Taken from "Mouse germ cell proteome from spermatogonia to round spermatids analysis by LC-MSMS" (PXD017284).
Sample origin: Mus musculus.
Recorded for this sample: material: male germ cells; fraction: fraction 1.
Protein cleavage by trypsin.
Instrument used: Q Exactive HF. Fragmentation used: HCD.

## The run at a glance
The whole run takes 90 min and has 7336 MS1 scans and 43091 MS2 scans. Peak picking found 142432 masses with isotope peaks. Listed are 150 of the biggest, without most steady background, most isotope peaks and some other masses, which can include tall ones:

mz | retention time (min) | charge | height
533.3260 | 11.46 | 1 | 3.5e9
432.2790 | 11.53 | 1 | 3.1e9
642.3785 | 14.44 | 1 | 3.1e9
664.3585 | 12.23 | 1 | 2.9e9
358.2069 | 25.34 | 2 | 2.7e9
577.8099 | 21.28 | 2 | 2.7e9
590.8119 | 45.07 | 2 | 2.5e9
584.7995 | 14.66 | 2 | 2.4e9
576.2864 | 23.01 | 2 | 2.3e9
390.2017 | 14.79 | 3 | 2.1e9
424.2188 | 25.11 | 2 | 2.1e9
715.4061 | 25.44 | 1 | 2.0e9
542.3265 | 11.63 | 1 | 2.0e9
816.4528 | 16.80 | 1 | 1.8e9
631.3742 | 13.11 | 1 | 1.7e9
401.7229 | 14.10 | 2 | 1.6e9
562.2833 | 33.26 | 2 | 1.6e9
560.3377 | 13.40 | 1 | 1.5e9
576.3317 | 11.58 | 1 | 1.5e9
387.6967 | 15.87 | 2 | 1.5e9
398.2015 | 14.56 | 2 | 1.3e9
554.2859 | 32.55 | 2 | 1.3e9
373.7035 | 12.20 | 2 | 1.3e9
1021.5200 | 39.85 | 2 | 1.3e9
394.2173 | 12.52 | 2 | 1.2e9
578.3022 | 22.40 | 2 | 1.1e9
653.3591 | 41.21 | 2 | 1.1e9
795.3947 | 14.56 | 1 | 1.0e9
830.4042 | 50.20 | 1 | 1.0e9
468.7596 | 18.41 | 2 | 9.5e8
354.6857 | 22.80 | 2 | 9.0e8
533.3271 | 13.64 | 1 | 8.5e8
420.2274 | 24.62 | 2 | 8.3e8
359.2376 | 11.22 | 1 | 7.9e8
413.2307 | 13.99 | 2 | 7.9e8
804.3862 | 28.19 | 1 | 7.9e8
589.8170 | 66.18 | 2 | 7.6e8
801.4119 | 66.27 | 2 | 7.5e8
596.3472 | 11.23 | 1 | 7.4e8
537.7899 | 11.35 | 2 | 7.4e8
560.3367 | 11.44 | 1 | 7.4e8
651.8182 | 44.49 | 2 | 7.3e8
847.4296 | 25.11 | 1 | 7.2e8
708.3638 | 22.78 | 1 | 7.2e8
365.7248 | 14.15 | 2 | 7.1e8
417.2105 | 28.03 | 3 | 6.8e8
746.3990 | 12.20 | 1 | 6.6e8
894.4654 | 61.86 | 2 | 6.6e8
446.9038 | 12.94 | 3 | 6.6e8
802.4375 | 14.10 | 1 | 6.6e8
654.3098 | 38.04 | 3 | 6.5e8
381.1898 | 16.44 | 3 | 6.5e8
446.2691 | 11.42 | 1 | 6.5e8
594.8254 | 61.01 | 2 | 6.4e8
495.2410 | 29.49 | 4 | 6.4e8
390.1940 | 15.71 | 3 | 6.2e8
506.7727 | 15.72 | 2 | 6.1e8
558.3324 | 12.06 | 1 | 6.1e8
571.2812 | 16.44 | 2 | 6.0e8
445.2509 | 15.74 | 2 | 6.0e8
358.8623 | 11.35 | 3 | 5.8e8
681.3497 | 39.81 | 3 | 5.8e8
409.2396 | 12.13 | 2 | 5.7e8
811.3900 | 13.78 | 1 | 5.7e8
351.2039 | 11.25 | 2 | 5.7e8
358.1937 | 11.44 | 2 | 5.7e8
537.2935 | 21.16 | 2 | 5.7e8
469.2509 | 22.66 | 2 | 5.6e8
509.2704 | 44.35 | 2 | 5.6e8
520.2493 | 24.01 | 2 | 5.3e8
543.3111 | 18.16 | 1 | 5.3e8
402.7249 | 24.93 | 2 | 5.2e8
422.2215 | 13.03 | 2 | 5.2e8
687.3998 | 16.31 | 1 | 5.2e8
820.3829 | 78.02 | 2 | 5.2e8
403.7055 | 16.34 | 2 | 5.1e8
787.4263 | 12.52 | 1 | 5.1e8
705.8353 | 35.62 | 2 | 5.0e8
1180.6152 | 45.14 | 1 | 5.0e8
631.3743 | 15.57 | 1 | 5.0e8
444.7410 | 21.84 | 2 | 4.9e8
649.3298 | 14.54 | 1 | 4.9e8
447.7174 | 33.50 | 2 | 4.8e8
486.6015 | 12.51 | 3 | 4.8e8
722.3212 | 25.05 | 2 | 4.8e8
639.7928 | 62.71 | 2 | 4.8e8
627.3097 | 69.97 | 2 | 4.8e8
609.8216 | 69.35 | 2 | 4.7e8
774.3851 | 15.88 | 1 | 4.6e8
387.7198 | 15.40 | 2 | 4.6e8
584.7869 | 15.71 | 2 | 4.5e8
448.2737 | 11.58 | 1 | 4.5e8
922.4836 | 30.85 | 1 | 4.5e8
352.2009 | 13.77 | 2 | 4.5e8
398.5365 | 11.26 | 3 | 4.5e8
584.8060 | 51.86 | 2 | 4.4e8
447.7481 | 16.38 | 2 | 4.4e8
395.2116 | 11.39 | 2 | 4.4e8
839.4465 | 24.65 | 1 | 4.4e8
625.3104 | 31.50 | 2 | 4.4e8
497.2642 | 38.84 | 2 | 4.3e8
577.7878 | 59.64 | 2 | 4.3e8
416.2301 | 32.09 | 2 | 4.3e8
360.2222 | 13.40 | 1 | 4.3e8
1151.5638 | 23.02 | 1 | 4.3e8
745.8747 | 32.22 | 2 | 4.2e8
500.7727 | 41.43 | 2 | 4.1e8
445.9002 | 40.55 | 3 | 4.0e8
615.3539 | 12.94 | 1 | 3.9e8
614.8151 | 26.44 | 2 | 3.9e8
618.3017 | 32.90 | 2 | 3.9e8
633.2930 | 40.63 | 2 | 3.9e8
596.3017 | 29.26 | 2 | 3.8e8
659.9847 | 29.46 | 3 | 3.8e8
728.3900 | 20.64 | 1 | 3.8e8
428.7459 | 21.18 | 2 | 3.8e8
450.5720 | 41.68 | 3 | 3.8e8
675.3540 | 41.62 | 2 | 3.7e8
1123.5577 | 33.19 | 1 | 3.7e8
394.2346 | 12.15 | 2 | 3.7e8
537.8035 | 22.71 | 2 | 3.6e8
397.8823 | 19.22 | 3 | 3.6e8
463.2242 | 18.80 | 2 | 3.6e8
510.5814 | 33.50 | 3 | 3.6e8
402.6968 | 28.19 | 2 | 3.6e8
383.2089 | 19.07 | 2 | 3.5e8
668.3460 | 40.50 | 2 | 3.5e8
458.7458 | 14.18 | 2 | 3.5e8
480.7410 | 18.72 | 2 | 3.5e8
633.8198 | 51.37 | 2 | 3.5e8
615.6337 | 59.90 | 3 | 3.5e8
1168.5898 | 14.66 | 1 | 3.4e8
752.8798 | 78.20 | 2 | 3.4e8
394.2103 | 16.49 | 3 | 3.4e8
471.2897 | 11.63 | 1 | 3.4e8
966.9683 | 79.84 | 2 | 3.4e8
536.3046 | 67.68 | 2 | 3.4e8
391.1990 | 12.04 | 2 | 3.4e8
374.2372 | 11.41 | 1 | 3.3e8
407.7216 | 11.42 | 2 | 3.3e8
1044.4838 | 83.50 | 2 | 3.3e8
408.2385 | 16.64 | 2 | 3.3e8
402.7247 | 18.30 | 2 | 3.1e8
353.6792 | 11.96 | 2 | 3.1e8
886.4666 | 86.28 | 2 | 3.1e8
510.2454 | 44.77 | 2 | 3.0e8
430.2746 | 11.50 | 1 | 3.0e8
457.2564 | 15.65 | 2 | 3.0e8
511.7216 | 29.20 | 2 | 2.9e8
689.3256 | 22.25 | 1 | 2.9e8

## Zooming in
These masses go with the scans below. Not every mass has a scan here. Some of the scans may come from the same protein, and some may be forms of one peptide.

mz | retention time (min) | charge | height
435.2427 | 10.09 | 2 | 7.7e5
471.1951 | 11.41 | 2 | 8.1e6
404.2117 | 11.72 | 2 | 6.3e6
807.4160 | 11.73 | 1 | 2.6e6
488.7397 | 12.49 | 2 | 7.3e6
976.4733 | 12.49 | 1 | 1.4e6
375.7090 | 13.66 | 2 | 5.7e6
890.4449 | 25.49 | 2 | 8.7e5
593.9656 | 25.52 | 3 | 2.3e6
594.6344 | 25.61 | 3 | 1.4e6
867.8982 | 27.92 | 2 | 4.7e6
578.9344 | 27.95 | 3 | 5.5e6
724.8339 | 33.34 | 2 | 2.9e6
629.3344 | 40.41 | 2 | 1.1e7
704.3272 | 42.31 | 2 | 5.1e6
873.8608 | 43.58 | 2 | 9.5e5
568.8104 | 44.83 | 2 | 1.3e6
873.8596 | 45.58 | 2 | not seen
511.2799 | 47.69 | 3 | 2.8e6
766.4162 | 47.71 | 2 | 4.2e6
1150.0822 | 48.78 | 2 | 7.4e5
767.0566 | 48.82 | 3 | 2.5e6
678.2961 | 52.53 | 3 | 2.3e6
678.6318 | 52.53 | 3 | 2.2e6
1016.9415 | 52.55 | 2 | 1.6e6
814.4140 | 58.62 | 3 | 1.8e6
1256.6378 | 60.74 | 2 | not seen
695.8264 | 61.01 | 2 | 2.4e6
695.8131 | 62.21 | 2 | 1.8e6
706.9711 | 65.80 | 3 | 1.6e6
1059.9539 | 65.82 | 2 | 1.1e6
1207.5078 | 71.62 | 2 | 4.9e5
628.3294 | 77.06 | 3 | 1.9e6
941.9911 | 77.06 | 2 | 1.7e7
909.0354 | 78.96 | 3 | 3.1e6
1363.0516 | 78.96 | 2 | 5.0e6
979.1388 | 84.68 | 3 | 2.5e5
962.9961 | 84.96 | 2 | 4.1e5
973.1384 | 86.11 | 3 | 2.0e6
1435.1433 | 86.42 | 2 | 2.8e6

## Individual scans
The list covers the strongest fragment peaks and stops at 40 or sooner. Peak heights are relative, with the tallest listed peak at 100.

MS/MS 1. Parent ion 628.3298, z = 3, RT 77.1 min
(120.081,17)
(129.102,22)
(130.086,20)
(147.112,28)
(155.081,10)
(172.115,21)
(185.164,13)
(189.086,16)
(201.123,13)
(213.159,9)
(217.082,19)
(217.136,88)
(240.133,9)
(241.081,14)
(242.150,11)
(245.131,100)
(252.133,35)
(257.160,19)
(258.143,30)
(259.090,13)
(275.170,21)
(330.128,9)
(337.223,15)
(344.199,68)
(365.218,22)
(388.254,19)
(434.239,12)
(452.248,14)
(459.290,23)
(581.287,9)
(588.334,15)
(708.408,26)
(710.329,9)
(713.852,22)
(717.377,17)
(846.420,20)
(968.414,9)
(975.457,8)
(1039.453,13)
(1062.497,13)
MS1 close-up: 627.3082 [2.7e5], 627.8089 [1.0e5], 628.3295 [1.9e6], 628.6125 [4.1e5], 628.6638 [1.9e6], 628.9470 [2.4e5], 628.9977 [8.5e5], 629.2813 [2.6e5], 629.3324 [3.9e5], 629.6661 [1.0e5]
Candidate: MLVIPPGLSEEEEALQK
Posterior probability: 0.99
Other contenders: none
From: Negative elongation factor E (Nelfe, P19426)
Marked peaks: 147.112: y1, 275.170: y2, 388.254: y3, 459.290: y4, 588.334: y5, 717.377: y6, 846.420: y7, 975.457: y8, 1062.497: y9, 713.852: y13(2+), 245.131: b2, 344.199: b3, 708.408: b7, 129.102: y1-H2O, 130.086: y1-NH3, 257.160: y2-H2O, 258.143: y2-NH3, 217.136: a2, 155.081: int. PG, 185.164: int. LV-CO, 189.086: int. SE-CO, 201.123: int. LS, 213.159: int. LV, 217.082: int. SE, 241.081: int. EE-H2O, 242.150: int. LQ, 252.133: int. PPG, 259.090: int. EE, 330.128: int. EEA, 365.218: int. IPPG, 452.248: int. PPGLS, 581.287: int. PPGLSE

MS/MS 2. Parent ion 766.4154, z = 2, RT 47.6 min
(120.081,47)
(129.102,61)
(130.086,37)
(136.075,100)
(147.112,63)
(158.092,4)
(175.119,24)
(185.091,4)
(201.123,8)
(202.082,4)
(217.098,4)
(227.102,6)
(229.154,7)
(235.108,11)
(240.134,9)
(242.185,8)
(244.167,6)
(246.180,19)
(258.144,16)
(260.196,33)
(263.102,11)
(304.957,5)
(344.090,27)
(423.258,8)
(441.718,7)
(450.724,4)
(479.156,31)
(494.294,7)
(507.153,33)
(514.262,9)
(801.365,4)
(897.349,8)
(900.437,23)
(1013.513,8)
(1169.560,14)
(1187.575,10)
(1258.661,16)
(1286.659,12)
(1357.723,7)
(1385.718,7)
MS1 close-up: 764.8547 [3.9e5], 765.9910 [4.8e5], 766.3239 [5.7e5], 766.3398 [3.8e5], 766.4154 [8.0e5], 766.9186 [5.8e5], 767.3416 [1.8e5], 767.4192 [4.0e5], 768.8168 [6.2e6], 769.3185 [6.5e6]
Candidate: IREDEGTVLSSVVK
Posterior probability: 0.99
Other contenders: none
From: CXXC-type zinc finger protein 1 (Cxxc1, Q9CWW7)
Marked peaks: 147.112: y1, 246.180: y2, 514.262: b4, 801.365: b7, 900.437: b8, 450.724: b8(2+), 1013.513: b9, 1187.575: b11, 1286.659: b12, 1385.718: b13, 129.102: y1-H2O, 130.086: y1-NH3, 229.154: y2-NH3, 441.718: b8-H2O(2+), 1169.560: b11-H2O, 1258.661: a12, 1357.723: a13, 240.134: int. GTV-H2O, 258.144: int. GTV

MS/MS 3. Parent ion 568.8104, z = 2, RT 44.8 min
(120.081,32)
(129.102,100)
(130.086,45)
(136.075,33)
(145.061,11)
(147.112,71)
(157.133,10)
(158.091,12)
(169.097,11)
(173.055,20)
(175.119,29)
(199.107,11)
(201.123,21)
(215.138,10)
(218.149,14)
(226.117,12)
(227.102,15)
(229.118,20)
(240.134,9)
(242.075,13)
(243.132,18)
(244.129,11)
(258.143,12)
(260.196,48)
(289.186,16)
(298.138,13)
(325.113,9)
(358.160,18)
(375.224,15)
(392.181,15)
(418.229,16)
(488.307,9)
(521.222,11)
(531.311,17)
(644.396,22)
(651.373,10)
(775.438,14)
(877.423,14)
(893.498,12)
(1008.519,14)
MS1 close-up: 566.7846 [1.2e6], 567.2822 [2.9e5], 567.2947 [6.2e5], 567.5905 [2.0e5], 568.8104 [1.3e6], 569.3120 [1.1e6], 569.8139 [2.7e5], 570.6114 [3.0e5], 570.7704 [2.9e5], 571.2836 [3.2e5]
Candidate: KDLEYLDLK
Posterior probability: 0.99
Other contenders: none
From: Pleckstrin homology domain-containing family A member 7 (Plekha7, Q3UIL6)
Marked peaks: 147.112: y1, 260.196: y2, 375.224: y3, 488.307: y4, 651.373: y5, 893.498: y7, 1008.519: y8, 244.129: b2, 877.423: b7, 129.102: y1-H2O, 130.086: y1-NH3, 226.117: b2-H2O, 227.102: b2-NH3, 358.160: int. DLE, 392.181: int. YLD, 521.222: int. DLEY, 136.075: immonium Y
Likely also present: DGSTMLIEAAK [z=2] - 173.055: b2, 218.149: y2, 289.186: y3, 418.229: y4, 531.311: y5, 644.396: y6, 775.438: y7

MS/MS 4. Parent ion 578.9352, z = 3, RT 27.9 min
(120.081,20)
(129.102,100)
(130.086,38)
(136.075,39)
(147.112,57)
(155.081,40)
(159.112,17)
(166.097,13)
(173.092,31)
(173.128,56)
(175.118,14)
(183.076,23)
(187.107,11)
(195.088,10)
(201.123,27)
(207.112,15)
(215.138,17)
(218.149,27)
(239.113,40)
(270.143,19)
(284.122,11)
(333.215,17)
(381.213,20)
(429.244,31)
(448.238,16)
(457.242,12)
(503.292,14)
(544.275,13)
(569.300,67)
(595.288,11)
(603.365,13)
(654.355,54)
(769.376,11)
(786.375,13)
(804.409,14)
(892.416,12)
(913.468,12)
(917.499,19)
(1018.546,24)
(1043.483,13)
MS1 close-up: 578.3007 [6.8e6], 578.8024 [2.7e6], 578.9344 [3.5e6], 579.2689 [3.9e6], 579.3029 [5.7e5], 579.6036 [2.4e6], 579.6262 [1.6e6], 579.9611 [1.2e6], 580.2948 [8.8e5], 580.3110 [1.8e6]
Candidate: EAESFKEQGNAYYAK
Posterior probability: 0.90
Other contenders: none
From: DnaJ homolog subfamily C member 7 (Dnajc7, Q9QYI3)
Marked peaks: 147.112: y1, 218.149: y2, 381.213: y3, 544.275: y4, 786.375: y7, 1043.483: y9, 129.102: y1-H2O, 130.086: y1-NH3, 201.123: y2-NH3, 183.076: b2-H2O, 173.092: a2, 120.081: immonium F, 136.075: immonium Y

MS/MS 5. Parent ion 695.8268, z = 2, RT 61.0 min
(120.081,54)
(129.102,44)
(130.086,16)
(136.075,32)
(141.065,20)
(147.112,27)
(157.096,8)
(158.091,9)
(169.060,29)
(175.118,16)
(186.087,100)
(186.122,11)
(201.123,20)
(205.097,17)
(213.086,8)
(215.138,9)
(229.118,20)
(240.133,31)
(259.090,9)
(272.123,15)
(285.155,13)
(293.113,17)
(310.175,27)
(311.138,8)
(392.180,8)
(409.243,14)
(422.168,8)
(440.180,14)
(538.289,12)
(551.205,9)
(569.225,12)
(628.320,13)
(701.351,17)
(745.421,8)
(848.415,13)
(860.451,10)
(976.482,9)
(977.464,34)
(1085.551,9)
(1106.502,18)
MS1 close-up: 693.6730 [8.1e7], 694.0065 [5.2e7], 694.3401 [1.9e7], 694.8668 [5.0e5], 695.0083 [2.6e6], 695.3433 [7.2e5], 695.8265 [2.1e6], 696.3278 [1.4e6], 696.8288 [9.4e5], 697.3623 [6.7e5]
Candidate: ANVEEFYEVYK
Posterior probability: 0.99
Other contenders: none
From: Nucleoside diphosphate kinase homolog 7 (Nme7, Q9QXL8)
Marked peaks: 147.112: y1, 310.175: y2, 409.243: y3, 538.289: y4, 701.351: y5, 848.415: y6, 977.464: y7, 1106.502: y8, 186.087: b2, 285.155: b3, 129.102: y1-H2O, 130.086: y1-NH3, 169.060: b2-NH3, 158.091: a2, 201.123: int. VE-CO, 229.118: int. VE, 259.090: int. EE, 293.113: int. YE, 311.138: int. FY, 392.180: int. YEV, 422.168: int. EFY-H2O, 440.180: int. EFY, 569.225: int. EEFY, 120.081: immonium F, 136.075: immonium Y

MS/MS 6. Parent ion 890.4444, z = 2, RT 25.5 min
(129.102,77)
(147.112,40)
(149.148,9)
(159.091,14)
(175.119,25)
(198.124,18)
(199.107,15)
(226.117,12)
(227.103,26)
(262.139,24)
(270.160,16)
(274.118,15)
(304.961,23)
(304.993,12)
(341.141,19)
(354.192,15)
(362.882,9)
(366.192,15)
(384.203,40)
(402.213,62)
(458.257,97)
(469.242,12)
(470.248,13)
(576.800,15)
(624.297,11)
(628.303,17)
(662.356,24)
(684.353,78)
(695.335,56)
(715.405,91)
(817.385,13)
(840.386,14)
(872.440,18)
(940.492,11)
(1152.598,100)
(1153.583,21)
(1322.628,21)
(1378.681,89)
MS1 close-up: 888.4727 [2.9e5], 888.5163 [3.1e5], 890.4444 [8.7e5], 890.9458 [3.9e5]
Candidate: KSWPEPDQKPEPVDK
Posterior probability: 0.99
Other contenders: none
From: Ubiquitin-like protein 7 (Ubl7, Q91W67)
Marked peaks: 147.112: y1, 262.139: y2, 458.257: y4, 684.353: y6, 940.492: y8, 1152.598: y10, 576.800: y10(2+), 1378.681: y12, 402.213: b3, 628.303: b5, 840.386: b7, 1322.628: b11, 817.385: b14(2+), 129.102: y1-H2O, 198.124: b2-H2O, 199.107: b2-NH3, 384.203: b3-H2O, 227.103: int. PE, 274.118: int. SW, 469.242: int. PDQK, 695.335: int. PEPDQK, 159.091: immonium W

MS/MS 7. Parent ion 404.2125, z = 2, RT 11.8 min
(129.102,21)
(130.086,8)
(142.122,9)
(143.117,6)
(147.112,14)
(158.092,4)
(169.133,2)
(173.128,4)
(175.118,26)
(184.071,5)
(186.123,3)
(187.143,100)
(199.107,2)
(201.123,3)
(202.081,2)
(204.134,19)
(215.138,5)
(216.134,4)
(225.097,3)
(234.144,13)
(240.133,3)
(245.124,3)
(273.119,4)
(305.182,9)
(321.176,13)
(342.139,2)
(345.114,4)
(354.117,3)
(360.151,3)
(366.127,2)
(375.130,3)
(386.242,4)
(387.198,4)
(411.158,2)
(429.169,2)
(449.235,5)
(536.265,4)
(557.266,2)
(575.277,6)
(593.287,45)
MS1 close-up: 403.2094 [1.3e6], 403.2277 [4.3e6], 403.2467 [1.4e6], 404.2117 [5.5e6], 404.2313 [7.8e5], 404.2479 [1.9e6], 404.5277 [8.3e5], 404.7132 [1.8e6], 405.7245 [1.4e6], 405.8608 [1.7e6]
Candidate: TIGSGASSK
Posterior probability: 0.99
Other contenders: none
From: E3 ubiquitin-protein ligase TRIP12 (Trip12, G5E870)
Marked peaks: 147.112: y1, 234.144: y2, 321.176: y3, 449.235: y5, 536.265: y6, 593.287: y7, 215.138: b2, 129.102: y1-H2O, 130.086: y1-NH3, 216.134: y2-H2O, 575.277: y7-H2O, 187.143: a2, 184.071: int. GSG-H2O, 202.081: int. GSG, 273.119: int. GSGA

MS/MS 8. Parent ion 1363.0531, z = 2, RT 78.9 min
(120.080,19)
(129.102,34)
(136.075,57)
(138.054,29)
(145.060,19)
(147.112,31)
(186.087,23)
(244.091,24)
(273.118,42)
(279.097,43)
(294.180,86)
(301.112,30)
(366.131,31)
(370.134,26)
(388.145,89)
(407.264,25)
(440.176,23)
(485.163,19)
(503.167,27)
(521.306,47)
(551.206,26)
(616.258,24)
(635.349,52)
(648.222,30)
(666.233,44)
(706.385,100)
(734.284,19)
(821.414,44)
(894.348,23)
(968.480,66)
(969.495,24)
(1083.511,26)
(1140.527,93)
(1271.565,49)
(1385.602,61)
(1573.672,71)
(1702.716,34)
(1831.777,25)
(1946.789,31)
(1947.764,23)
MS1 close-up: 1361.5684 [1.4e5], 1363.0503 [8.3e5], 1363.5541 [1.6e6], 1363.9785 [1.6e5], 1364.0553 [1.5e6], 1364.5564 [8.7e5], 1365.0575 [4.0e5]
Candidate: YDSGQDLDEEGMNMGDFDANNIFK
Posterior probability: 0.99
Other contenders: none
From: DnaJ homolog subfamily C member 7 (Dnajc7, Q9QYI3)
Marked peaks: 147.112: y1, 294.180: y2, 407.264: y3, 521.306: y4, 635.349: y5, 706.385: y6, 821.414: y7, 968.480: y8, 1083.511: y9, 1140.527: y10, 1271.565: y11, 1385.602: y12, 1573.672: y14, 1702.716: y15, 1946.789: y17, 279.097: b2, 366.131: b3, 551.206: b5, 666.233: b6, 894.348: b8, 129.102: y1-H2O, 648.222: b6-H2O, 145.060: int. SG, 186.087: int. GQ, 244.091: int. QD, 273.118: int. SGQ, 301.112: int. GQD, 388.145: int. DSGQ, 120.080: immonium F, 136.075: immonium Y

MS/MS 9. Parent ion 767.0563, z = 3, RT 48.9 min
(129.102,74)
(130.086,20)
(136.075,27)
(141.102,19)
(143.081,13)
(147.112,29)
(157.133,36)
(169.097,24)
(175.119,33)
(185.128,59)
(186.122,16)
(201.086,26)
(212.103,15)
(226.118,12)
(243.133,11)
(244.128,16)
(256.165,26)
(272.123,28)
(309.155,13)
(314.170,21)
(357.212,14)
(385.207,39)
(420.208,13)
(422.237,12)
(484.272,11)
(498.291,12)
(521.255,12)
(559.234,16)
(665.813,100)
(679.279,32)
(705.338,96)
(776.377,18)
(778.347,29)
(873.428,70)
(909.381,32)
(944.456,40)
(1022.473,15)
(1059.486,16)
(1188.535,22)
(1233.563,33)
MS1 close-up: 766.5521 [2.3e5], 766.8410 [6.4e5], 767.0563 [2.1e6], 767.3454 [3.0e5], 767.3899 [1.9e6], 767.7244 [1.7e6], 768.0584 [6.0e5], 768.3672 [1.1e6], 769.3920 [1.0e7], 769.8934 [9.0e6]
Candidate: IAAELVSADKIEDAPAPSTSADK
Posterior probability: 0.99
Other contenders: none
From: Nuclear autoantigenic sperm protein (Nasp, Q99MD9)
Marked peaks: 147.112: y1, 420.208: y4, 521.255: y5, 705.338: y7, 776.377: y8, 873.428: y9, 1059.486: y11, 1188.535: y12, 185.128: b2, 256.165: b3, 385.207: b4, 498.291: b5, 129.102: y1-H2O, 130.086: y1-NH3, 244.128: y2-H2O, 157.133: a2, 357.212: a4, 141.102: int. AP-CO, 143.081: int. AA, 169.097: int. AP, 201.086: int. AE, 243.133: int. EL, 272.123: int. AAE, 314.170: int. AEL, 559.234: int. PSTSAD

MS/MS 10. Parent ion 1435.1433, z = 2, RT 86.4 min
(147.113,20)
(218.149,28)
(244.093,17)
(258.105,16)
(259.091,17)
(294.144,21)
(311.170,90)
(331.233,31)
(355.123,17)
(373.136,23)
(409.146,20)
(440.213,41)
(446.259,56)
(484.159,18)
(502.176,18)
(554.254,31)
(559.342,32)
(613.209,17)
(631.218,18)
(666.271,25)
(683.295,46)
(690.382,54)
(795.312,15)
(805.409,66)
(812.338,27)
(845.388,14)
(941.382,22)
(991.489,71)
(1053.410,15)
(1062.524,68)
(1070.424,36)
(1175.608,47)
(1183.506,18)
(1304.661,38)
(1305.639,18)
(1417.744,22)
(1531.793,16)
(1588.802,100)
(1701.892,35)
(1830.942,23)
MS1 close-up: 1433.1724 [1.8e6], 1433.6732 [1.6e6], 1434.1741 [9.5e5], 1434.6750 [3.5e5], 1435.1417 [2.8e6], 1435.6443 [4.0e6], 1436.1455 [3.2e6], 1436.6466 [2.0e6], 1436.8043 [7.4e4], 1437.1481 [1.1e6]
Candidate: S[Phospho]LQENEEEEIGNLELAWDMLDLAK
Posterior probability: 0.95
Other contenders: none
From: Nuclear autoantigenic sperm protein (Nasp, Q99MD9)
Marked peaks: 147.113: y1, 218.149: y2, 331.233: y3, 446.259: y4, 559.342: y5, 690.382: y6, 805.409: y7, 991.489: y8, 1062.524: y9, 1175.608: y10, 1304.661: y11, 1417.744: y12, 1531.793: y13, 1588.802: y14, 1701.892: y15, 1830.942: y16, 409.146: b3, 311.170: b3-H3PO4, 440.213: b4-H3PO4, 554.254: b5-H3PO4, 683.295: b6-H3PO4, 812.338: b7-H3PO4, 941.382: b8-H3PO4, 1070.424: b9-H3PO4, 1183.506: b10-H3PO4, 244.093: int. EN, 258.105: int. QE, 259.091: int. EE, 355.123: int. ENE-H2O, 373.136: int. ENE, 502.176: int. ENEE

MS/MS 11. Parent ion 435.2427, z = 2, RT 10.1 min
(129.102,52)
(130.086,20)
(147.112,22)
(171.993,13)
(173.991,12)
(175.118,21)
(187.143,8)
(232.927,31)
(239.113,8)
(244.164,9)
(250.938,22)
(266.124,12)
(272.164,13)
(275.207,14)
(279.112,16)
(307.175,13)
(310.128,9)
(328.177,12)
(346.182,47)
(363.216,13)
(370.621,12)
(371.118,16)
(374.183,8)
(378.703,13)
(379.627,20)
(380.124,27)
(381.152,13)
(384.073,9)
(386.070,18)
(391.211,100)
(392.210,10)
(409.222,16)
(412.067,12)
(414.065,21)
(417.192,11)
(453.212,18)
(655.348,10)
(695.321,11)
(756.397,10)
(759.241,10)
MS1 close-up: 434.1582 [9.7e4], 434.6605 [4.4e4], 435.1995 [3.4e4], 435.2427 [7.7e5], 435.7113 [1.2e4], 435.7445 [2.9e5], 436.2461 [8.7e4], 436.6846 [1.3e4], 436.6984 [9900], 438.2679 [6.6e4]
Candidate: LTHQDKK
Posterior probability: 0.90
Other contenders: none
From: E3 ubiquitin-protein ligase TRIP12 (Trip12, G5E870)
Marked peaks: 147.112: y1, 275.207: y2, 655.348: y5, 328.177: y5(2+), 756.397: y6, 378.703: y6(2+), 129.102: y1-H2O, 130.086: y1-NH3, 187.143: a2

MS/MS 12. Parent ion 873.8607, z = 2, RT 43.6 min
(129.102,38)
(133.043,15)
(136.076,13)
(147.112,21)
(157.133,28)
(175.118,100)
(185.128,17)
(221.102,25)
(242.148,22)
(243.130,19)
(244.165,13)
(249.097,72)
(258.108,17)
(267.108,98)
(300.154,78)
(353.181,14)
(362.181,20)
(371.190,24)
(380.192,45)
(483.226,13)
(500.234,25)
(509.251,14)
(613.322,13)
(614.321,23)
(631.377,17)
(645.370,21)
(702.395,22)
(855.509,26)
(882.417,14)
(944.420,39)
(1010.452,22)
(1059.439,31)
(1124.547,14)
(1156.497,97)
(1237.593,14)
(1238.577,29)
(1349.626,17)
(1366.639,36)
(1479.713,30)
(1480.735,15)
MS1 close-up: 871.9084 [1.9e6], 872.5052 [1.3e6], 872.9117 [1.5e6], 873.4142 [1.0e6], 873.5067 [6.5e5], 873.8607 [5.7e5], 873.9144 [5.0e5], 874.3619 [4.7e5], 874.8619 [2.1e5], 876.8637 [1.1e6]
Candidate: AIDMC[Carbamidomethyl]PN[Deamidated]NASYYGNR
Posterior probability: 0.98
Other contenders: none
From: DnaJ homolog subfamily C member 7 (Dnajc7, Q9QYI3)
Marked peaks: 175.118: y1, 509.251: y4, 944.420: y8, 1059.439: y9, 1156.497: y10, 185.128: b2, 300.154: b3, 157.133: a2, 133.043: immonium C(cam), 136.076: immonium Y

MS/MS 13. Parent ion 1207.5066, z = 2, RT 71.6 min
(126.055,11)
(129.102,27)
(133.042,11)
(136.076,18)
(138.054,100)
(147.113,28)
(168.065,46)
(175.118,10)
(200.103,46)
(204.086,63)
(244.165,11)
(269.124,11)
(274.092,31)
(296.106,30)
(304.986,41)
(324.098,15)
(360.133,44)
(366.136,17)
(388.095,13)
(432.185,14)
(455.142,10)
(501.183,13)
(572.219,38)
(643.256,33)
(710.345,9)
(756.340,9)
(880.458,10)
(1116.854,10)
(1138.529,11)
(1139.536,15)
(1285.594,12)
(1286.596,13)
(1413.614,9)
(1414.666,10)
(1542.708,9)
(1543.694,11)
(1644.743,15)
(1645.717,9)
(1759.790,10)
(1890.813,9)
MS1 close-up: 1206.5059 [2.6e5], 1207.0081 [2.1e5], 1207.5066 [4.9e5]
Candidate: AQC[Carbamidomethyl]YMDTEQ[Deamidated]FEEAVRDYEK selected as M+1
Posterior probability: 0.80
Other contenders: AQC[Carbamidomethyl]YMDTEQFEEAVRDYEK selected as M+2 - 0.10
A deamidated peptide is hard to tell from a heavier isotope of the unmodified one.
From: DnaJ homolog subfamily C member 7 (Dnajc7, Q9QYI3)
Marked peaks, taking the likeliest candidate: 147.113: y1, 710.345: y5, 880.458: y7, 1138.529: y9, 1285.594: y10, 1414.666: y11, 1543.694: y12, 1644.743: y13, 1759.790: y14, 1890.813: y15, 200.103: b2, 360.133: b3, 129.102: y1-H2O, 455.142: int. C[Carbamidomethyl]YM, 133.042: immonium C(cam), 136.076: immonium Y, 1139.536: y9 13C, 1286.596: y10 13C

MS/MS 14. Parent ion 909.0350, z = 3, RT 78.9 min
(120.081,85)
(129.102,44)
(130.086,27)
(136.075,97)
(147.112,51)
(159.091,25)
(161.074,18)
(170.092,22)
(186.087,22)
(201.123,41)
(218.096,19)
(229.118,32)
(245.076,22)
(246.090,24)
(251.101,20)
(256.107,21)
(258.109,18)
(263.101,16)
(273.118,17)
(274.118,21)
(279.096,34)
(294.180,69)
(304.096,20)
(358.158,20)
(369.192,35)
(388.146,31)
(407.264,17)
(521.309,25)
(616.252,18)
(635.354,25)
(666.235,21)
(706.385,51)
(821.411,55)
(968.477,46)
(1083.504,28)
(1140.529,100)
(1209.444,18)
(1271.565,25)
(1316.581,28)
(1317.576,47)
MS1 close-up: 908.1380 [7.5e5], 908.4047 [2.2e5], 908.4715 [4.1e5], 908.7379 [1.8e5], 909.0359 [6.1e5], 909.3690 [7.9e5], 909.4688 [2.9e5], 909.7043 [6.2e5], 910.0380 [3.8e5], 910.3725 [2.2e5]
The same neutral mass as scan 8, in a different charge state and at about the same time. Shared peaks include that scan's y4, y5, y6, y7, y8, y9, y10 and y11.
Candidate: YDSGQDLDEEGMNMGDFDANNIFK
Posterior probability: 0.99
Other contenders: none
From: DnaJ homolog subfamily C member 7 (Dnajc7, Q9QYI3)
Marked peaks: 147.112: y1, 294.180: y2, 407.264: y3, 521.309: y4, 635.354: y5, 706.385: y6, 821.411: y7, 968.477: y8, 1083.504: y9, 1140.529: y10, 1271.565: y11, 279.096: b2, 666.235: b6, 1209.444: b11, 129.102: y1-H2O, 130.086: y1-NH3, 251.101: a2, 186.087: int. GQ, 201.123: int. DL-CO, 218.096: int. MN-CO, 229.118: int. DL, 245.076: int. DE, 246.090: int. MN, 263.101: int. DF, 273.118: int. SGQ, 304.096: int. MGD, 358.158: int. LDE, 388.146: int. DSGQ, 120.081: immonium F, 136.075: immonium Y

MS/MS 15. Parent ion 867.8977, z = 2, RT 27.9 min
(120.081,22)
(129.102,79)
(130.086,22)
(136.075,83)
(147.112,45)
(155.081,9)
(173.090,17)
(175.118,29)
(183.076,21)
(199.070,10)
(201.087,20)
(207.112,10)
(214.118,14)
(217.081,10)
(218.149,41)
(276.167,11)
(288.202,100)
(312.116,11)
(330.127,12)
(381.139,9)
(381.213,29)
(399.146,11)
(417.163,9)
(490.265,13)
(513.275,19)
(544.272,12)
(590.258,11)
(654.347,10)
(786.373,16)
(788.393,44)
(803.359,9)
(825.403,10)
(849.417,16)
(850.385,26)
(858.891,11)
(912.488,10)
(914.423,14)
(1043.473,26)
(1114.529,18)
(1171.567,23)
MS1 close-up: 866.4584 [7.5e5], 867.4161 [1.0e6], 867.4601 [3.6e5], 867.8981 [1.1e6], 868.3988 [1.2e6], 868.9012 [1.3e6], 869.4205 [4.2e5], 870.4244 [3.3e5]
Same neutral mass as scan 4, at another charge and at about the same time. Recurring here: that scan's y1, y2, y3, y4, y7 and y9.
Candidate: EAESFKEQGNAYYAK
Posterior probability: 0.99
Other contenders: none
From: DnaJ homolog subfamily C member 7 (Dnajc7, Q9QYI3)
Marked peaks: 147.112: y1, 218.149: y2, 381.213: y3, 544.272: y4, 786.373: y7, 914.423: y8, 1043.473: y9, 1171.567: y10, 201.087: b2, 330.127: b3, 417.163: b4, 129.102: y1-H2O, 130.086: y1-NH3, 183.076: b2-H2O, 312.116: b3-H2O, 399.146: b4-H2O, 803.359: b7-H2O, 173.090: a2, 858.891: p-H2O(2+), 199.070: int. ES-H2O, 217.081: int. ES, 276.167: int. FK, 120.081: immonium F, 136.075: immonium Y

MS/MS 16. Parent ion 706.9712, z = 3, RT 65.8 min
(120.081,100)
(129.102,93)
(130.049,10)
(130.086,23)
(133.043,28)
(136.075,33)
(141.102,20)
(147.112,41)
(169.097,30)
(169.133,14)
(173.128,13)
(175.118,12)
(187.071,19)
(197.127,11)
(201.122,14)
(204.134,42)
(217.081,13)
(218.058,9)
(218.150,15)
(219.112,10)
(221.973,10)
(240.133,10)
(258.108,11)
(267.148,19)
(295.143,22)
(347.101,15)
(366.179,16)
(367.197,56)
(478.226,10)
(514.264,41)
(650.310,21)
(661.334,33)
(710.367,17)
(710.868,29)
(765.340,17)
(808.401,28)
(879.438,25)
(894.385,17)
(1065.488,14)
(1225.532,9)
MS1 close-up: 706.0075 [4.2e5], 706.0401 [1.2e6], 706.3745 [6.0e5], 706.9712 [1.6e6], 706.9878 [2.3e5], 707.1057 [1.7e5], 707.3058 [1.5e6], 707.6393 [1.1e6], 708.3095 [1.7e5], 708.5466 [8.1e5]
Candidate: KYGETAN[Deamidated]EC[Carbamidomethyl]GEAFFFYGK
Posterior probability: 0.98
Other contenders: none
From: Nuclear autoantigenic sperm protein (Nasp, Q99MD9)
Marked peaks: 147.112: y1, 204.134: y2, 367.197: y3, 514.264: y4, 661.334: y5, 808.401: y6, 879.438: y7, 1225.532: y10, 478.226: b4, 650.310: b6, 765.340: b7, 894.385: b8, 129.102: y1-H2O, 130.086: y1-NH3, 187.071: int. GE, 218.058: int. C[Carbamidomethyl]G, 219.112: int. AF, 258.108: int. GEA, 267.148: int. FF-CO, 295.143: int. FF, 347.101: int. EC[Carbamidomethyl]G, 366.179: int. AFF, 120.081: immonium F, 133.043: immonium C(cam), 136.075: immonium Y

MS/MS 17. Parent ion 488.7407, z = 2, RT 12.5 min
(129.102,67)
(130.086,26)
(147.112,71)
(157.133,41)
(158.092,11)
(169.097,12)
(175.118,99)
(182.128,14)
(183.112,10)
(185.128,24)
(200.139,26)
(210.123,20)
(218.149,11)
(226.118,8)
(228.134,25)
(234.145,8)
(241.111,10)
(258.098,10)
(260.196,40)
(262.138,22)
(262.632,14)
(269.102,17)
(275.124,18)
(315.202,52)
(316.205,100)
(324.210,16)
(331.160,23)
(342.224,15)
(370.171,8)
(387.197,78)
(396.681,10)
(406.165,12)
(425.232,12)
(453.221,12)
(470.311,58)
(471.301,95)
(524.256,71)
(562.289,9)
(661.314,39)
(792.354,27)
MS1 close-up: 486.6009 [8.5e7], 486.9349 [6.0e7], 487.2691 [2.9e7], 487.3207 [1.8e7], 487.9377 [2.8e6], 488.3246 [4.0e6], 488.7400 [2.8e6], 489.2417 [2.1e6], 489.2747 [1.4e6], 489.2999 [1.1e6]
Candidate: ALMHHPDR
Posterior probability: 0.99
Other contenders: none
From: DnaJ homolog subfamily C member 7 (Dnajc7, Q9QYI3)
Marked peaks: 175.118: y1, 387.197: y3, 524.256: y4, 262.632: y4(2+), 661.314: y5, 331.160: y5(2+), 792.354: y6, 396.681: y6(2+), 185.128: b2, 158.092: y1-NH3, 370.171: y3-NH3, 157.133: a2, 406.165: int. MHH

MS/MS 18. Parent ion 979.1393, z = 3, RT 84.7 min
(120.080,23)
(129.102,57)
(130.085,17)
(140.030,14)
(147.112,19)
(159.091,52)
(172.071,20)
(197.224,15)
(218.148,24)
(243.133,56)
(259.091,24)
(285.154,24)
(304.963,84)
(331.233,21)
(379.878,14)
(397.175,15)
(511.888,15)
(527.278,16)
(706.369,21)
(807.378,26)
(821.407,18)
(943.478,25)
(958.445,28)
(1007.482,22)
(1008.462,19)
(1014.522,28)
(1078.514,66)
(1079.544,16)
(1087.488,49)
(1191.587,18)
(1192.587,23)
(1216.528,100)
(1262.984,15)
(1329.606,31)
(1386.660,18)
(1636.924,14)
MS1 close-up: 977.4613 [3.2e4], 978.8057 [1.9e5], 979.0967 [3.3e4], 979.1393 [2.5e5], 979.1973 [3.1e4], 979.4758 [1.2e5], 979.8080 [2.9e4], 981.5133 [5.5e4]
Candidate: KSLQENEEEEIGNLELAWDM[Oxidation]LDLAK selected as M+2
Posterior probability: 0.99
Other contenders: none
From: Nuclear autoantigenic sperm protein (Nasp, Q99MD9)
Marked peaks: 147.112: y1, 218.148: y2, 331.233: y3, 706.369: y6, 821.407: y7, 1007.482: y8, 1078.514: y9, 1191.587: y10, 958.445: b8, 1087.488: b9, 1216.528: b10, 1329.606: b11, 1386.660: b12, 807.378: b14(2+), 129.102: y1-H2O, 130.085: y1-NH3, 943.478: y8-CH4SO, 1014.522: y9-CH4SO, 285.154: b5-NH3(2+), 172.071: int. GN, 243.133: int. EI, 259.091: int. EE, 159.091: immonium W, 1192.587: y10 13C

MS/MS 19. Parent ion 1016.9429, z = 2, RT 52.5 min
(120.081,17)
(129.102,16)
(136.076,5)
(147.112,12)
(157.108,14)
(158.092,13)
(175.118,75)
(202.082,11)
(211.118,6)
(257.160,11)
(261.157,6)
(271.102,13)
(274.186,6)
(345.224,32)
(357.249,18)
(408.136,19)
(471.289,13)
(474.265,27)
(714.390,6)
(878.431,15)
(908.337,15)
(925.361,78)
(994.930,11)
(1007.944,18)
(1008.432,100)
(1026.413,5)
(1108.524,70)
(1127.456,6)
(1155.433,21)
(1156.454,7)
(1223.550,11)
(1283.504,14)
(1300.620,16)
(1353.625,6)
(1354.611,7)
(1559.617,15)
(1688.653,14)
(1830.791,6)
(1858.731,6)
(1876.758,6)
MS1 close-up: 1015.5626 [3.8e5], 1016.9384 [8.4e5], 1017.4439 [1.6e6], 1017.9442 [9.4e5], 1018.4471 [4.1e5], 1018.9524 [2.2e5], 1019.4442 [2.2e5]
Candidate: RAQC[Carbamidomethyl]YMDTEQFEEAVR
Posterior probability: 0.99
Other contenders: none
From: DnaJ homolog subfamily C member 7 (Dnajc7, Q9QYI3)
Marked peaks: 175.118: y1, 274.186: y2, 345.224: y3, 474.265: y4, 878.431: y7, 1108.524: y9, 1223.550: y10, 1876.758: y15, 925.361: b7, 1026.413: b8, 1283.504: b10, 1559.617: b12, 1688.653: b13, 157.108: y1-H2O, 158.092: y1-NH3, 257.160: y2-NH3, 211.118: b2-NH3, 908.337: b7-NH3, 1007.944: p-H2O(2+), 1008.432: p-NH3(2+), 120.081: immonium F, 136.076: immonium Y

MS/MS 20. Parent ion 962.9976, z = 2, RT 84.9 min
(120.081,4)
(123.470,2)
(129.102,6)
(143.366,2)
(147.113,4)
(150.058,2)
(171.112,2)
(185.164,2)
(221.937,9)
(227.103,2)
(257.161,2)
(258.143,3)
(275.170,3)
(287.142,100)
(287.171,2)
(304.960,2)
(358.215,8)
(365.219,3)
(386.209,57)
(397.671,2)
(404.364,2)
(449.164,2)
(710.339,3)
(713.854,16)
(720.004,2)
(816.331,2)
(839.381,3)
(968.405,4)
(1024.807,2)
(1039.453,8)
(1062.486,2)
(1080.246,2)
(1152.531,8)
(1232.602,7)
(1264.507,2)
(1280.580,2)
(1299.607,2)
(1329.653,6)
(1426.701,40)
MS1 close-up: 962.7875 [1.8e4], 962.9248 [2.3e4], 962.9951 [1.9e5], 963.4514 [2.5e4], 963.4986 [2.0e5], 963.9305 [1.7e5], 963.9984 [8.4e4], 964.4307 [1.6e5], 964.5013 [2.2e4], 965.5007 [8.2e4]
Relative to scan 1, this peptide measures about 42.01 Da heavier. Recurring here: scan 1's y1, y2, y9 and y13(2+). Shifted by that mass: scan 1's b2 to 287.142, b3 to 386.209.
Candidate: [Acetyl]-MLVIPPGLSEEEEALQK
Posterior probability: 0.99
Other contenders: none
From: Negative elongation factor E (Nelfe, P19426)
Marked peaks: 147.113: y1, 275.170: y2, 1062.486: y9, 1232.602: y11, 1329.653: y12, 1426.701: y13, 713.854: y13(2+), 287.142: b2, 386.209: b3, 129.102: y1-H2O, 257.161: y2-H2O, 258.143: y2-NH3, 358.215: a3, 171.112: int. GL, 365.219: int. IPPG

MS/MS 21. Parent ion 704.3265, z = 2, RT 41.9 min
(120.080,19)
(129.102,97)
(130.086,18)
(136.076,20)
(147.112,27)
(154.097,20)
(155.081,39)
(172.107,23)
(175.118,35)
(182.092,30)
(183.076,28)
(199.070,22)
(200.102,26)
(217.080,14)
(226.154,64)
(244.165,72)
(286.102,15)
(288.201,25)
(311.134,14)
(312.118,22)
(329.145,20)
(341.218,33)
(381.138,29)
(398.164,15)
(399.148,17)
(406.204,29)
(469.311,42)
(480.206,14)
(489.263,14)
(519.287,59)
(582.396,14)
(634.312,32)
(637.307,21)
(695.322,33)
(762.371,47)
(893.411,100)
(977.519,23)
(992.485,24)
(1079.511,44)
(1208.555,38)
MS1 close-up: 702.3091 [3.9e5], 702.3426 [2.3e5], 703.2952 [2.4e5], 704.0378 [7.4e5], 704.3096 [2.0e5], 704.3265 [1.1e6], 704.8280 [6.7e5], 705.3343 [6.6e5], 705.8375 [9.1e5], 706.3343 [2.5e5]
Candidate: QAESVMQDLGSSR
Posterior probability: 0.99
Other contenders: none
From: E3 ubiquitin-protein ligase TRIP12 (Trip12, G5E870)
Marked peaks: 175.118: y1, 406.204: y4, 519.287: y5, 634.312: y6, 762.371: y7, 893.411: y8, 992.485: y9, 1079.511: y10, 1208.555: y11, 200.102: b2, 329.145: b3, 182.092: b2-H2O, 183.076: b2-NH3, 311.134: b3-H2O, 312.118: b3-NH3, 398.164: b4-H2O, 399.148: b4-NH3, 172.107: a2, 695.322: p-H2O(2+), 199.070: int. ES-H2O, 217.080: int. ES

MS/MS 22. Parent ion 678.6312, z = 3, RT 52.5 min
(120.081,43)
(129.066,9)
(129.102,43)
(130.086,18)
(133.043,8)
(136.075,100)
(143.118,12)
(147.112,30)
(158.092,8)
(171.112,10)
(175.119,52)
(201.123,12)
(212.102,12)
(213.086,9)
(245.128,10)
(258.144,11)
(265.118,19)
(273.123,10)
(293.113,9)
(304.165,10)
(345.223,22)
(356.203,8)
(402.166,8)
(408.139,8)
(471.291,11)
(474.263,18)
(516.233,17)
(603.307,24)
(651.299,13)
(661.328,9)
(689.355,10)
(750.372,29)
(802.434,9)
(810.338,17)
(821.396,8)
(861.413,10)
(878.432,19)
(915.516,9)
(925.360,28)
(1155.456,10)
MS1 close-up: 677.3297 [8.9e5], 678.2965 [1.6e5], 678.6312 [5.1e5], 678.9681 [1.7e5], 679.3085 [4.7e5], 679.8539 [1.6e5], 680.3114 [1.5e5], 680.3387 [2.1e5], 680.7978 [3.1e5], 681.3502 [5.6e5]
Candidate: RAQC[Carbamidomethyl]YMDTEQFEEAVR selected as M+1
Posterior probability: 0.99
Other contenders: none
From: DnaJ homolog subfamily C member 7 (Dnajc7, Q9QYI3)
Marked peaks: 175.119: y1, 345.223: y3, 474.263: y4, 603.307: y5, 750.372: y6, 878.432: y7, 356.203: b3, 516.233: b4, 810.338: b6, 925.360: b7, 1155.456: b9, 158.092: y1-NH3, 861.413: y7-NH3, 143.118: int. AV-CO, 171.112: int. AV, 120.081: immonium F, 133.043: immonium C(cam), 136.075: immonium Y

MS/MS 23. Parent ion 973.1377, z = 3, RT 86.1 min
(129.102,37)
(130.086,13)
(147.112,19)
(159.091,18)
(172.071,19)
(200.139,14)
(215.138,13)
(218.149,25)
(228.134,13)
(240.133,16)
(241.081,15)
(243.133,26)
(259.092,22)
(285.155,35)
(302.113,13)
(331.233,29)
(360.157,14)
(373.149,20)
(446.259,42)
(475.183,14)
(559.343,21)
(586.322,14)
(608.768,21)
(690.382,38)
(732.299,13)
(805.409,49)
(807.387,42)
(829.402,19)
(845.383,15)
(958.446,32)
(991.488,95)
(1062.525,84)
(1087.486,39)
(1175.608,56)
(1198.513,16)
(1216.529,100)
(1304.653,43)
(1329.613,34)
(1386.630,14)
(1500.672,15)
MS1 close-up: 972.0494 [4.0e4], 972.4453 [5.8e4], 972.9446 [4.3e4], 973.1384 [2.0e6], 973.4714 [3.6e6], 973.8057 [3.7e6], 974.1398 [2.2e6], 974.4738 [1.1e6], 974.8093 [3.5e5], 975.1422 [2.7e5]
Compared with scan 10, this peptide measures about 48.12 Da heavier. Recurring here: scan 10's y4, y5, y6, y7, y8, y9, y10 and y11.
Candidate: KSLQENEEEEIGNLELAWDMLDLAK
Posterior probability: 0.99
Other contenders: none
From: Nuclear autoantigenic sperm protein (Nasp, Q99MD9)
Marked peaks: 147.112: y1, 218.149: y2, 331.233: y3, 446.259: y4, 559.343: y5, 690.382: y6, 805.409: y7, 991.488: y8, 1062.525: y9, 1175.608: y10, 1304.653: y11, 586.322: b5, 829.402: b7, 958.446: b8, 1087.486: b9, 1216.529: b10, 608.768: b10(2+), 1329.613: b11, 1386.630: b12, 1500.672: b13, 807.387: b14(2+), 129.102: y1-H2O, 130.086: y1-NH3, 200.139: y2-H2O, 1198.513: b10-H2O, 172.071: int. GN, 215.138: int. EI-CO, 228.134: int. NL, 241.081: int. EE-H2O, 243.133: int. EI, 259.092: int. EE, 285.155: int. IGN, 302.113: int. WD, 360.157: int. DML, 373.149: int. AWD, 475.183: int. DMLD, 159.091: immonium W

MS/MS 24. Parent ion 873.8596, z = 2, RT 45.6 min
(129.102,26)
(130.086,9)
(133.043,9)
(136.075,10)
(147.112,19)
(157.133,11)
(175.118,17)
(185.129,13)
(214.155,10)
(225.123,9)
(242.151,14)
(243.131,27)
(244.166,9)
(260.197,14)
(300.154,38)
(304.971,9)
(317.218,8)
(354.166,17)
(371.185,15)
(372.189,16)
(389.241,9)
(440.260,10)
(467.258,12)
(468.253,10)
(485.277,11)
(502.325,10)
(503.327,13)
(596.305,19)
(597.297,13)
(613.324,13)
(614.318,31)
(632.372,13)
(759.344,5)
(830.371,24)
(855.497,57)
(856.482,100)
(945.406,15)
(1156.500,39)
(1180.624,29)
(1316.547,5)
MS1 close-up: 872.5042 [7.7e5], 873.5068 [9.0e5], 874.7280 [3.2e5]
The same precursor as scan 12, but 2 min later. A modification may sit on another residue here, which would move the fragments between the two sites. The peaks in common include scan 12's b2, b3, y1 and y10.
Candidate: AIDMC[Carbamidomethyl]PNN[Deamidated]ASYYGNR
Posterior probability: 0.98
Other contenders: none
From: DnaJ homolog subfamily C member 7 (Dnajc7, Q9QYI3)
Marked peaks: 175.118: y1, 759.344: y6, 830.371: y7, 945.406: y8, 1156.500: y10, 1316.547: y11, 185.129: b2, 300.154: b3, 157.133: a2, 133.043: immonium C(cam), 136.075: immonium Y

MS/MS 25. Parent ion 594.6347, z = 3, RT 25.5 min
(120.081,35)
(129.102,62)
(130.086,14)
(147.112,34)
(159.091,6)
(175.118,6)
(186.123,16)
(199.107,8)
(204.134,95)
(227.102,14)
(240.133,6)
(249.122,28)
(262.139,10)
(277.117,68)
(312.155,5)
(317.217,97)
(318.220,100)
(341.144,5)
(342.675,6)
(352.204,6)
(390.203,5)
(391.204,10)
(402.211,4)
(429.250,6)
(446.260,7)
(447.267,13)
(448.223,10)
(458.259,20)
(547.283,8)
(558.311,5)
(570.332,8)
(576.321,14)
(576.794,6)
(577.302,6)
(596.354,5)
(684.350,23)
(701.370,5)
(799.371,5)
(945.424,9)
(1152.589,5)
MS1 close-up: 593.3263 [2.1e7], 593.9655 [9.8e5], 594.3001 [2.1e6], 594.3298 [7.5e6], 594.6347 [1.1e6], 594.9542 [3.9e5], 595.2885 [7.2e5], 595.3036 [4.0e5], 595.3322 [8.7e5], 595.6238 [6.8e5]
Candidate: KSWPEPDQKPEPVDK selected as M+2
Posterior probability: 0.90
Other contenders: none
From: Ubiquitin-like protein 7 (Ubl7, Q91W67)
Marked peaks: 147.112: y1, 262.139: y2, 458.259: y4, 684.350: y6, 342.675: y6(2+), 1152.589: y10, 576.794: y10(2+), 402.211: b3, 129.102: y1-H2O, 130.086: y1-NH3, 199.107: b2-NH3, 159.091: immonium W

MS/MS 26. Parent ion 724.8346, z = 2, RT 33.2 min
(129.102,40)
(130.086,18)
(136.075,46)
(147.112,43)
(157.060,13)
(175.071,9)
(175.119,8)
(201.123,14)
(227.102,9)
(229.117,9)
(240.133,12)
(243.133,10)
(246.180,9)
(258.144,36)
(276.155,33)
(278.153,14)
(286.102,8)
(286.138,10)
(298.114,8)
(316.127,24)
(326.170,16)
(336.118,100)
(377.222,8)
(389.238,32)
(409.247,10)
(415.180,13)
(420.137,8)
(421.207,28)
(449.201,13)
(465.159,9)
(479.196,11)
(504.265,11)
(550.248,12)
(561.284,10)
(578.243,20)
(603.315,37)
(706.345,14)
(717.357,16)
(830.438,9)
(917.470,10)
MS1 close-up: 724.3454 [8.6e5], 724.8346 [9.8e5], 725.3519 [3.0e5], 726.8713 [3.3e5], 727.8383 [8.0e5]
Candidate: SSENNSLNPEVMK
Posterior probability: 0.99
Other contenders: none
From: Chromodomain Y-like protein (Cdyl, Q9WTK2)
Marked peaks: 147.112: y1, 278.153: y2, 377.222: y3, 603.315: y5, 717.357: y6, 830.438: y7, 917.470: y8, 175.071: b2, 129.102: y1-H2O, 130.086: y1-NH3, 157.060: b2-H2O, 286.102: b3-H2O, 298.114: int. NNS-H2O, 316.127: int. NNS, 326.170: int. PEV

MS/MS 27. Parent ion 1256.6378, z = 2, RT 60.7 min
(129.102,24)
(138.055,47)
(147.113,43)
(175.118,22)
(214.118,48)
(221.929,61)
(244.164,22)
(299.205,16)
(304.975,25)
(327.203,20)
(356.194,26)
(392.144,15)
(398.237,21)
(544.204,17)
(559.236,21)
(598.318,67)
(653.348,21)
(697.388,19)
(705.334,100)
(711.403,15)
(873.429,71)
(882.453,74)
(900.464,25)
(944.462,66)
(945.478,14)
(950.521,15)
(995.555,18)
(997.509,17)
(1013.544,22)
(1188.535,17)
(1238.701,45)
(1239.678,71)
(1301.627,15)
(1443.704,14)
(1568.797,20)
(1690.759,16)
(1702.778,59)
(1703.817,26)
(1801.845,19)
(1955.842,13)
Against scan 9, the neutral mass is about 213.11 Da heavier. Shared peaks include that scan's y1, y7, y9 and y12. Shifted by that mass: scan 9's b2 to 398.237 (b5 here), b4 to 598.318 (b7 here), b5 to 711.403 (b8 here).
Candidate: AAAIAAELVSADKIEDAPAPSTSADK
Posterior probability: 0.90
Other contenders: none
From: Nuclear autoantigenic sperm protein (Nasp, Q99MD9)
Marked peaks: 147.113: y1, 705.334: y7, 873.429: y9, 944.462: y10, 1188.535: y12, 1301.627: y13, 214.118: b3, 327.203: b4, 398.237: b5, 598.318: b7, 711.403: b8, 1568.797: b16, 129.102: y1-H2O, 950.521: b11-H2O, 299.205: a4, 559.236: int. PSTSAD

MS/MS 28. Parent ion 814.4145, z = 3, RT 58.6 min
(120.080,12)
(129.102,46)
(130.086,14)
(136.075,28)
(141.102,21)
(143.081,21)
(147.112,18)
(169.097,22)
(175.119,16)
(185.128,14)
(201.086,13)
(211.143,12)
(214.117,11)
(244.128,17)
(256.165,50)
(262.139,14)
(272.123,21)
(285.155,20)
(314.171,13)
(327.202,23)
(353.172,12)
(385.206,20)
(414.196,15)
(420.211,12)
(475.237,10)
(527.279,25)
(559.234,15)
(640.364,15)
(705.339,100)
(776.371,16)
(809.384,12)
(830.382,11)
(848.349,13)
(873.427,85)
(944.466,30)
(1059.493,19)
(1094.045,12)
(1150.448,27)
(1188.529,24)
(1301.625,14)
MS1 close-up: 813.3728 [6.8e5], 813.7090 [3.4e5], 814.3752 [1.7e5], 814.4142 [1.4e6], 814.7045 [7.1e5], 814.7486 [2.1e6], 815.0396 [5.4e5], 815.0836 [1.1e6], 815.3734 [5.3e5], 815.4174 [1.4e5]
Compared with scan 27, the neutral mass is about 71.04 Da lighter. Recurring here: that scan's y1, y7, y9, y10, y12 and y13. Shifted by that mass: that scan's b3 to 143.081 (b2 here), b4 to 256.165 (b3 here), b5 to 327.202 (b4 here), b7 to 527.279 (b6 here), b8 to 640.364 (b7 here).
Candidate: AAIAAELVSADKIEDAPAPSTSADK
Posterior probability: 0.99
Other contenders: none
From: Nuclear autoantigenic sperm protein (Nasp, Q99MD9)
Marked peaks: 147.112: y1, 262.139: y2, 420.211: y4, 705.339: y7, 353.172: y7(2+), 776.371: y8, 873.427: y9, 944.466: y10, 1059.493: y11, 1188.529: y12, 1301.625: y13, 143.081: b2, 256.165: b3, 327.202: b4, 527.279: b6, 640.364: b7, 129.102: y1-H2O, 130.086: y1-NH3, 244.128: y2-H2O, 141.102: int. AP-CO, 169.097: int. AP, 185.128: int. AI, 201.086: int. AE, 272.123: int. AAE, 314.171: int. AEL, 385.206: int. IAAE, 559.234: int. PSTSAD

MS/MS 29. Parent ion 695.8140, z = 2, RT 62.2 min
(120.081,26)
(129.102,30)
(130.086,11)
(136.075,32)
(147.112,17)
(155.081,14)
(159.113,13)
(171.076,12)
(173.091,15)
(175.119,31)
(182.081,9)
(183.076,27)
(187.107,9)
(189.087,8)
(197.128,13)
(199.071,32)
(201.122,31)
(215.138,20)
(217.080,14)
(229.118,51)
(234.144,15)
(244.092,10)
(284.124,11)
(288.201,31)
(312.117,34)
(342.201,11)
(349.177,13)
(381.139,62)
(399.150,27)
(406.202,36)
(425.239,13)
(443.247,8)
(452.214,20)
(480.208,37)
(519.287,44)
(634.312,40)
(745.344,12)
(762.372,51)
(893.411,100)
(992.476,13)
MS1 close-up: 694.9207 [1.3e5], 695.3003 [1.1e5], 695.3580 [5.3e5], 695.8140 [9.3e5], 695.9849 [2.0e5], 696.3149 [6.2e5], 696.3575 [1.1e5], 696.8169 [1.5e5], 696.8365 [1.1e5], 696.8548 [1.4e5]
Against scan 21, this peptide measures about 17.03 Da lighter. Recurring here: that scan's y1, y4, y5, y6, y7, y8 and y9. Shifted by that mass: that scan's b2 to 183.076, b3 to 312.117.
Candidate: [Gln->pyro-Glu]-QAESVMQDLGSSR
Posterior probability: 0.99
Other contenders: none
From: E3 ubiquitin-protein ligase TRIP12 (Trip12, G5E870)
Marked peaks: 175.119: y1, 406.202: y4, 519.287: y5, 634.312: y6, 762.372: y7, 893.411: y8, 992.476: y9, 183.076: b2, 312.117: b3, 399.150: b4, 745.344: y7-NH3, 381.139: b4-H2O, 480.208: b5-H2O, 155.081: a2, 284.124: a3, 159.113: int. SV-CO, 187.107: int. SV, 189.087: int. ES-CO, 199.071: int. ES-H2O, 201.122: int. DL-CO, 217.080: int. ES, 229.118: int. DL, 244.092: int. QD

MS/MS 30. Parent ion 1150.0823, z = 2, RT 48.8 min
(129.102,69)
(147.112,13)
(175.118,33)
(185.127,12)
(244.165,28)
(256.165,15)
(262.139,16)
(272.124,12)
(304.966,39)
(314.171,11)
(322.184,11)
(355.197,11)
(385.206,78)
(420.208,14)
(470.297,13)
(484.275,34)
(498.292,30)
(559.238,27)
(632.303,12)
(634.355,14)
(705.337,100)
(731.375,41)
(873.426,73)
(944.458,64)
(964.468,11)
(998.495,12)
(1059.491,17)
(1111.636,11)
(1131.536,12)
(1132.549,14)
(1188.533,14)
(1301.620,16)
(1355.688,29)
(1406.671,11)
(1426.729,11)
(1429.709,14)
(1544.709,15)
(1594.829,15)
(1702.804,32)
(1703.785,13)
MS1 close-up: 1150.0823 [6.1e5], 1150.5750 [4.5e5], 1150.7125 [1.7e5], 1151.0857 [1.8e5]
The same neutral mass as scan 9, at another charge and at about the same time. The peaks in common include that scan's b4, b5, y1, y4, y7, y9, y11 and y12.
Candidate: IAAELVSADKIEDAPAPSTSADK
Posterior probability: 0.99
Other contenders: none
From: Nuclear autoantigenic sperm protein (Nasp, Q99MD9)
Marked peaks: 147.112: y1, 262.139: y2, 420.208: y4, 705.337: y7, 873.426: y9, 944.458: y10, 1059.491: y11, 1188.533: y12, 1301.620: y13, 1429.709: y14, 1702.804: y17, 185.127: b2, 256.165: b3, 385.206: b4, 498.292: b5, 1111.636: b11, 1355.688: b13, 1426.729: b14, 1594.829: b16, 129.102: y1-H2O, 470.297: a5, 272.124: int. AAE, 314.171: int. AEL

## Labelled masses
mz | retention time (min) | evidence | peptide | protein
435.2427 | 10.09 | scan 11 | LTHQDKK | Trip12
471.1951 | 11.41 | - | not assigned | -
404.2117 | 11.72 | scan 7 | TIGSGASSK | Trip12
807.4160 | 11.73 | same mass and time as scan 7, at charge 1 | TIGSGASSK | Trip12
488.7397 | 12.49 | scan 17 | ALMHHPDR | Dnajc7
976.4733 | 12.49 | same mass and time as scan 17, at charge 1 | ALMHHPDR | Dnajc7
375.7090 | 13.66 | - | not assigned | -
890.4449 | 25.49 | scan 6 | KSWPEPDQKPEPVDK | Ubl7
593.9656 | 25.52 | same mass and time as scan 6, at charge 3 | KSWPEPDQKPEPVDK | Ubl7
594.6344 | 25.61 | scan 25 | KSWPEPDQKPEPVDK selected as M+2 | Ubl7
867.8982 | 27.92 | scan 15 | EAESFKEQGNAYYAK | Dnajc7
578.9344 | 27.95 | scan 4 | EAESFKEQGNAYYAK | Dnajc7
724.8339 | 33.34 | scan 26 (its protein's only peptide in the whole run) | SSENNSLNPEVMK | Cdyl (rests on one peptide)
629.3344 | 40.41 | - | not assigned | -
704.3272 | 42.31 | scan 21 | QAESVMQDLGSSR | Trip12
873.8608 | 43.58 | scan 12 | AIDMC[Carbamidomethyl]PN[Deamidated]NASYYGNR | Dnajc7
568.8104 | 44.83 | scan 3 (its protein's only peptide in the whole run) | KDLEYLDLK | Plekha7 (rests on one peptide)
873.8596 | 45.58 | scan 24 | AIDMC[Carbamidomethyl]PNN[Deamidated]ASYYGNR | Dnajc7
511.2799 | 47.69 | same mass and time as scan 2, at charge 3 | IREDEGTVLSSVVK | Cxxc1
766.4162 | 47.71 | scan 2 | IREDEGTVLSSVVK | Cxxc1
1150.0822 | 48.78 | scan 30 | IAAELVSADKIEDAPAPSTSADK | Nasp
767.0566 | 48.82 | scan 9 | IAAELVSADKIEDAPAPSTSADK | Nasp
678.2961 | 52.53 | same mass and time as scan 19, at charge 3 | RAQC[Carbamidomethyl]YMDTEQFEEAVR | Dnajc7
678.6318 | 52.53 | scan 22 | RAQC[Carbamidomethyl]YMDTEQFEEAVR selected as M+1 | Dnajc7
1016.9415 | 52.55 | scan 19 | RAQC[Carbamidomethyl]YMDTEQFEEAVR | Dnajc7
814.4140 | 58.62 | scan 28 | AAIAAELVSADKIEDAPAPSTSADK | Nasp
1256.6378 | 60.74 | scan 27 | AAAIAAELVSADKIEDAPAPSTSADK | Nasp
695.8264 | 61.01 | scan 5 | ANVEEFYEVYK | Nme7
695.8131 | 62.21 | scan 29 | [Gln->pyro-Glu]-QAESVMQDLGSSR | Trip12
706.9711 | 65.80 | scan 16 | KYGETAN[Deamidated]EC[Carbamidomethyl]GEAFFFYGK | Nasp
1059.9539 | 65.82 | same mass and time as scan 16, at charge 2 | KYGETAN[Deamidated]EC[Carbamidomethyl]GEAFFFYGK | Nasp
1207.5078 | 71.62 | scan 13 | AQC[Carbamidomethyl]YMDTEQ[Deamidated]FEEAVRDYEK selected as M+1 (uncertain) | Dnajc7
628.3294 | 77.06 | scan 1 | MLVIPPGLSEEEEALQK | Nelfe
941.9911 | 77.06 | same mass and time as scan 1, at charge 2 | MLVIPPGLSEEEEALQK | Nelfe
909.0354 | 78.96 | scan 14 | YDSGQDLDEEGMNMGDFDANNIFK | Dnajc7
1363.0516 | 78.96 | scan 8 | YDSGQDLDEEGMNMGDFDANNIFK | Dnajc7
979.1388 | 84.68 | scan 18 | KSLQENEEEEIGNLELAWDM[Oxidation]LDLAK selected as M+2 | Nasp
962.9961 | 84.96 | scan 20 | [Acetyl]-MLVIPPGLSEEEEALQK | Nelfe
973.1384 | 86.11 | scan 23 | KSLQENEEEEIGNLELAWDMLDLAK | Nasp
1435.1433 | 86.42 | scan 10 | S[Phospho]LQENEEEEIGNLELAWDMLDLAK | Nasp

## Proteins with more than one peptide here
- Scans 4, 8, 12, 13, 14, 15, 17, 19, 22 and 24: 6 peptides of DnaJ homolog subfamily C member 7 (Dnajc7, Q9QYI3). These scans cover residues 27-41, 54-68, 334-353, 405-412 and 447-470 of its 494 residues.
- Scans 7, 11, 21 and 29: 3 peptides of E3 ubiquitin-protein ligase TRIP12 (Trip12, G5E870). These scans cover residues 436-444, 617-623 and 1634-1646 of its 2025 residues.
- Scans 9, 10, 16, 18, 23, 27, 28 and 30: 6 peptides of Nuclear autoantigenic sperm protein (Nasp, Q99MD9). These scans cover residues 8-33, 76-93 and 488-512 of its 773 residues.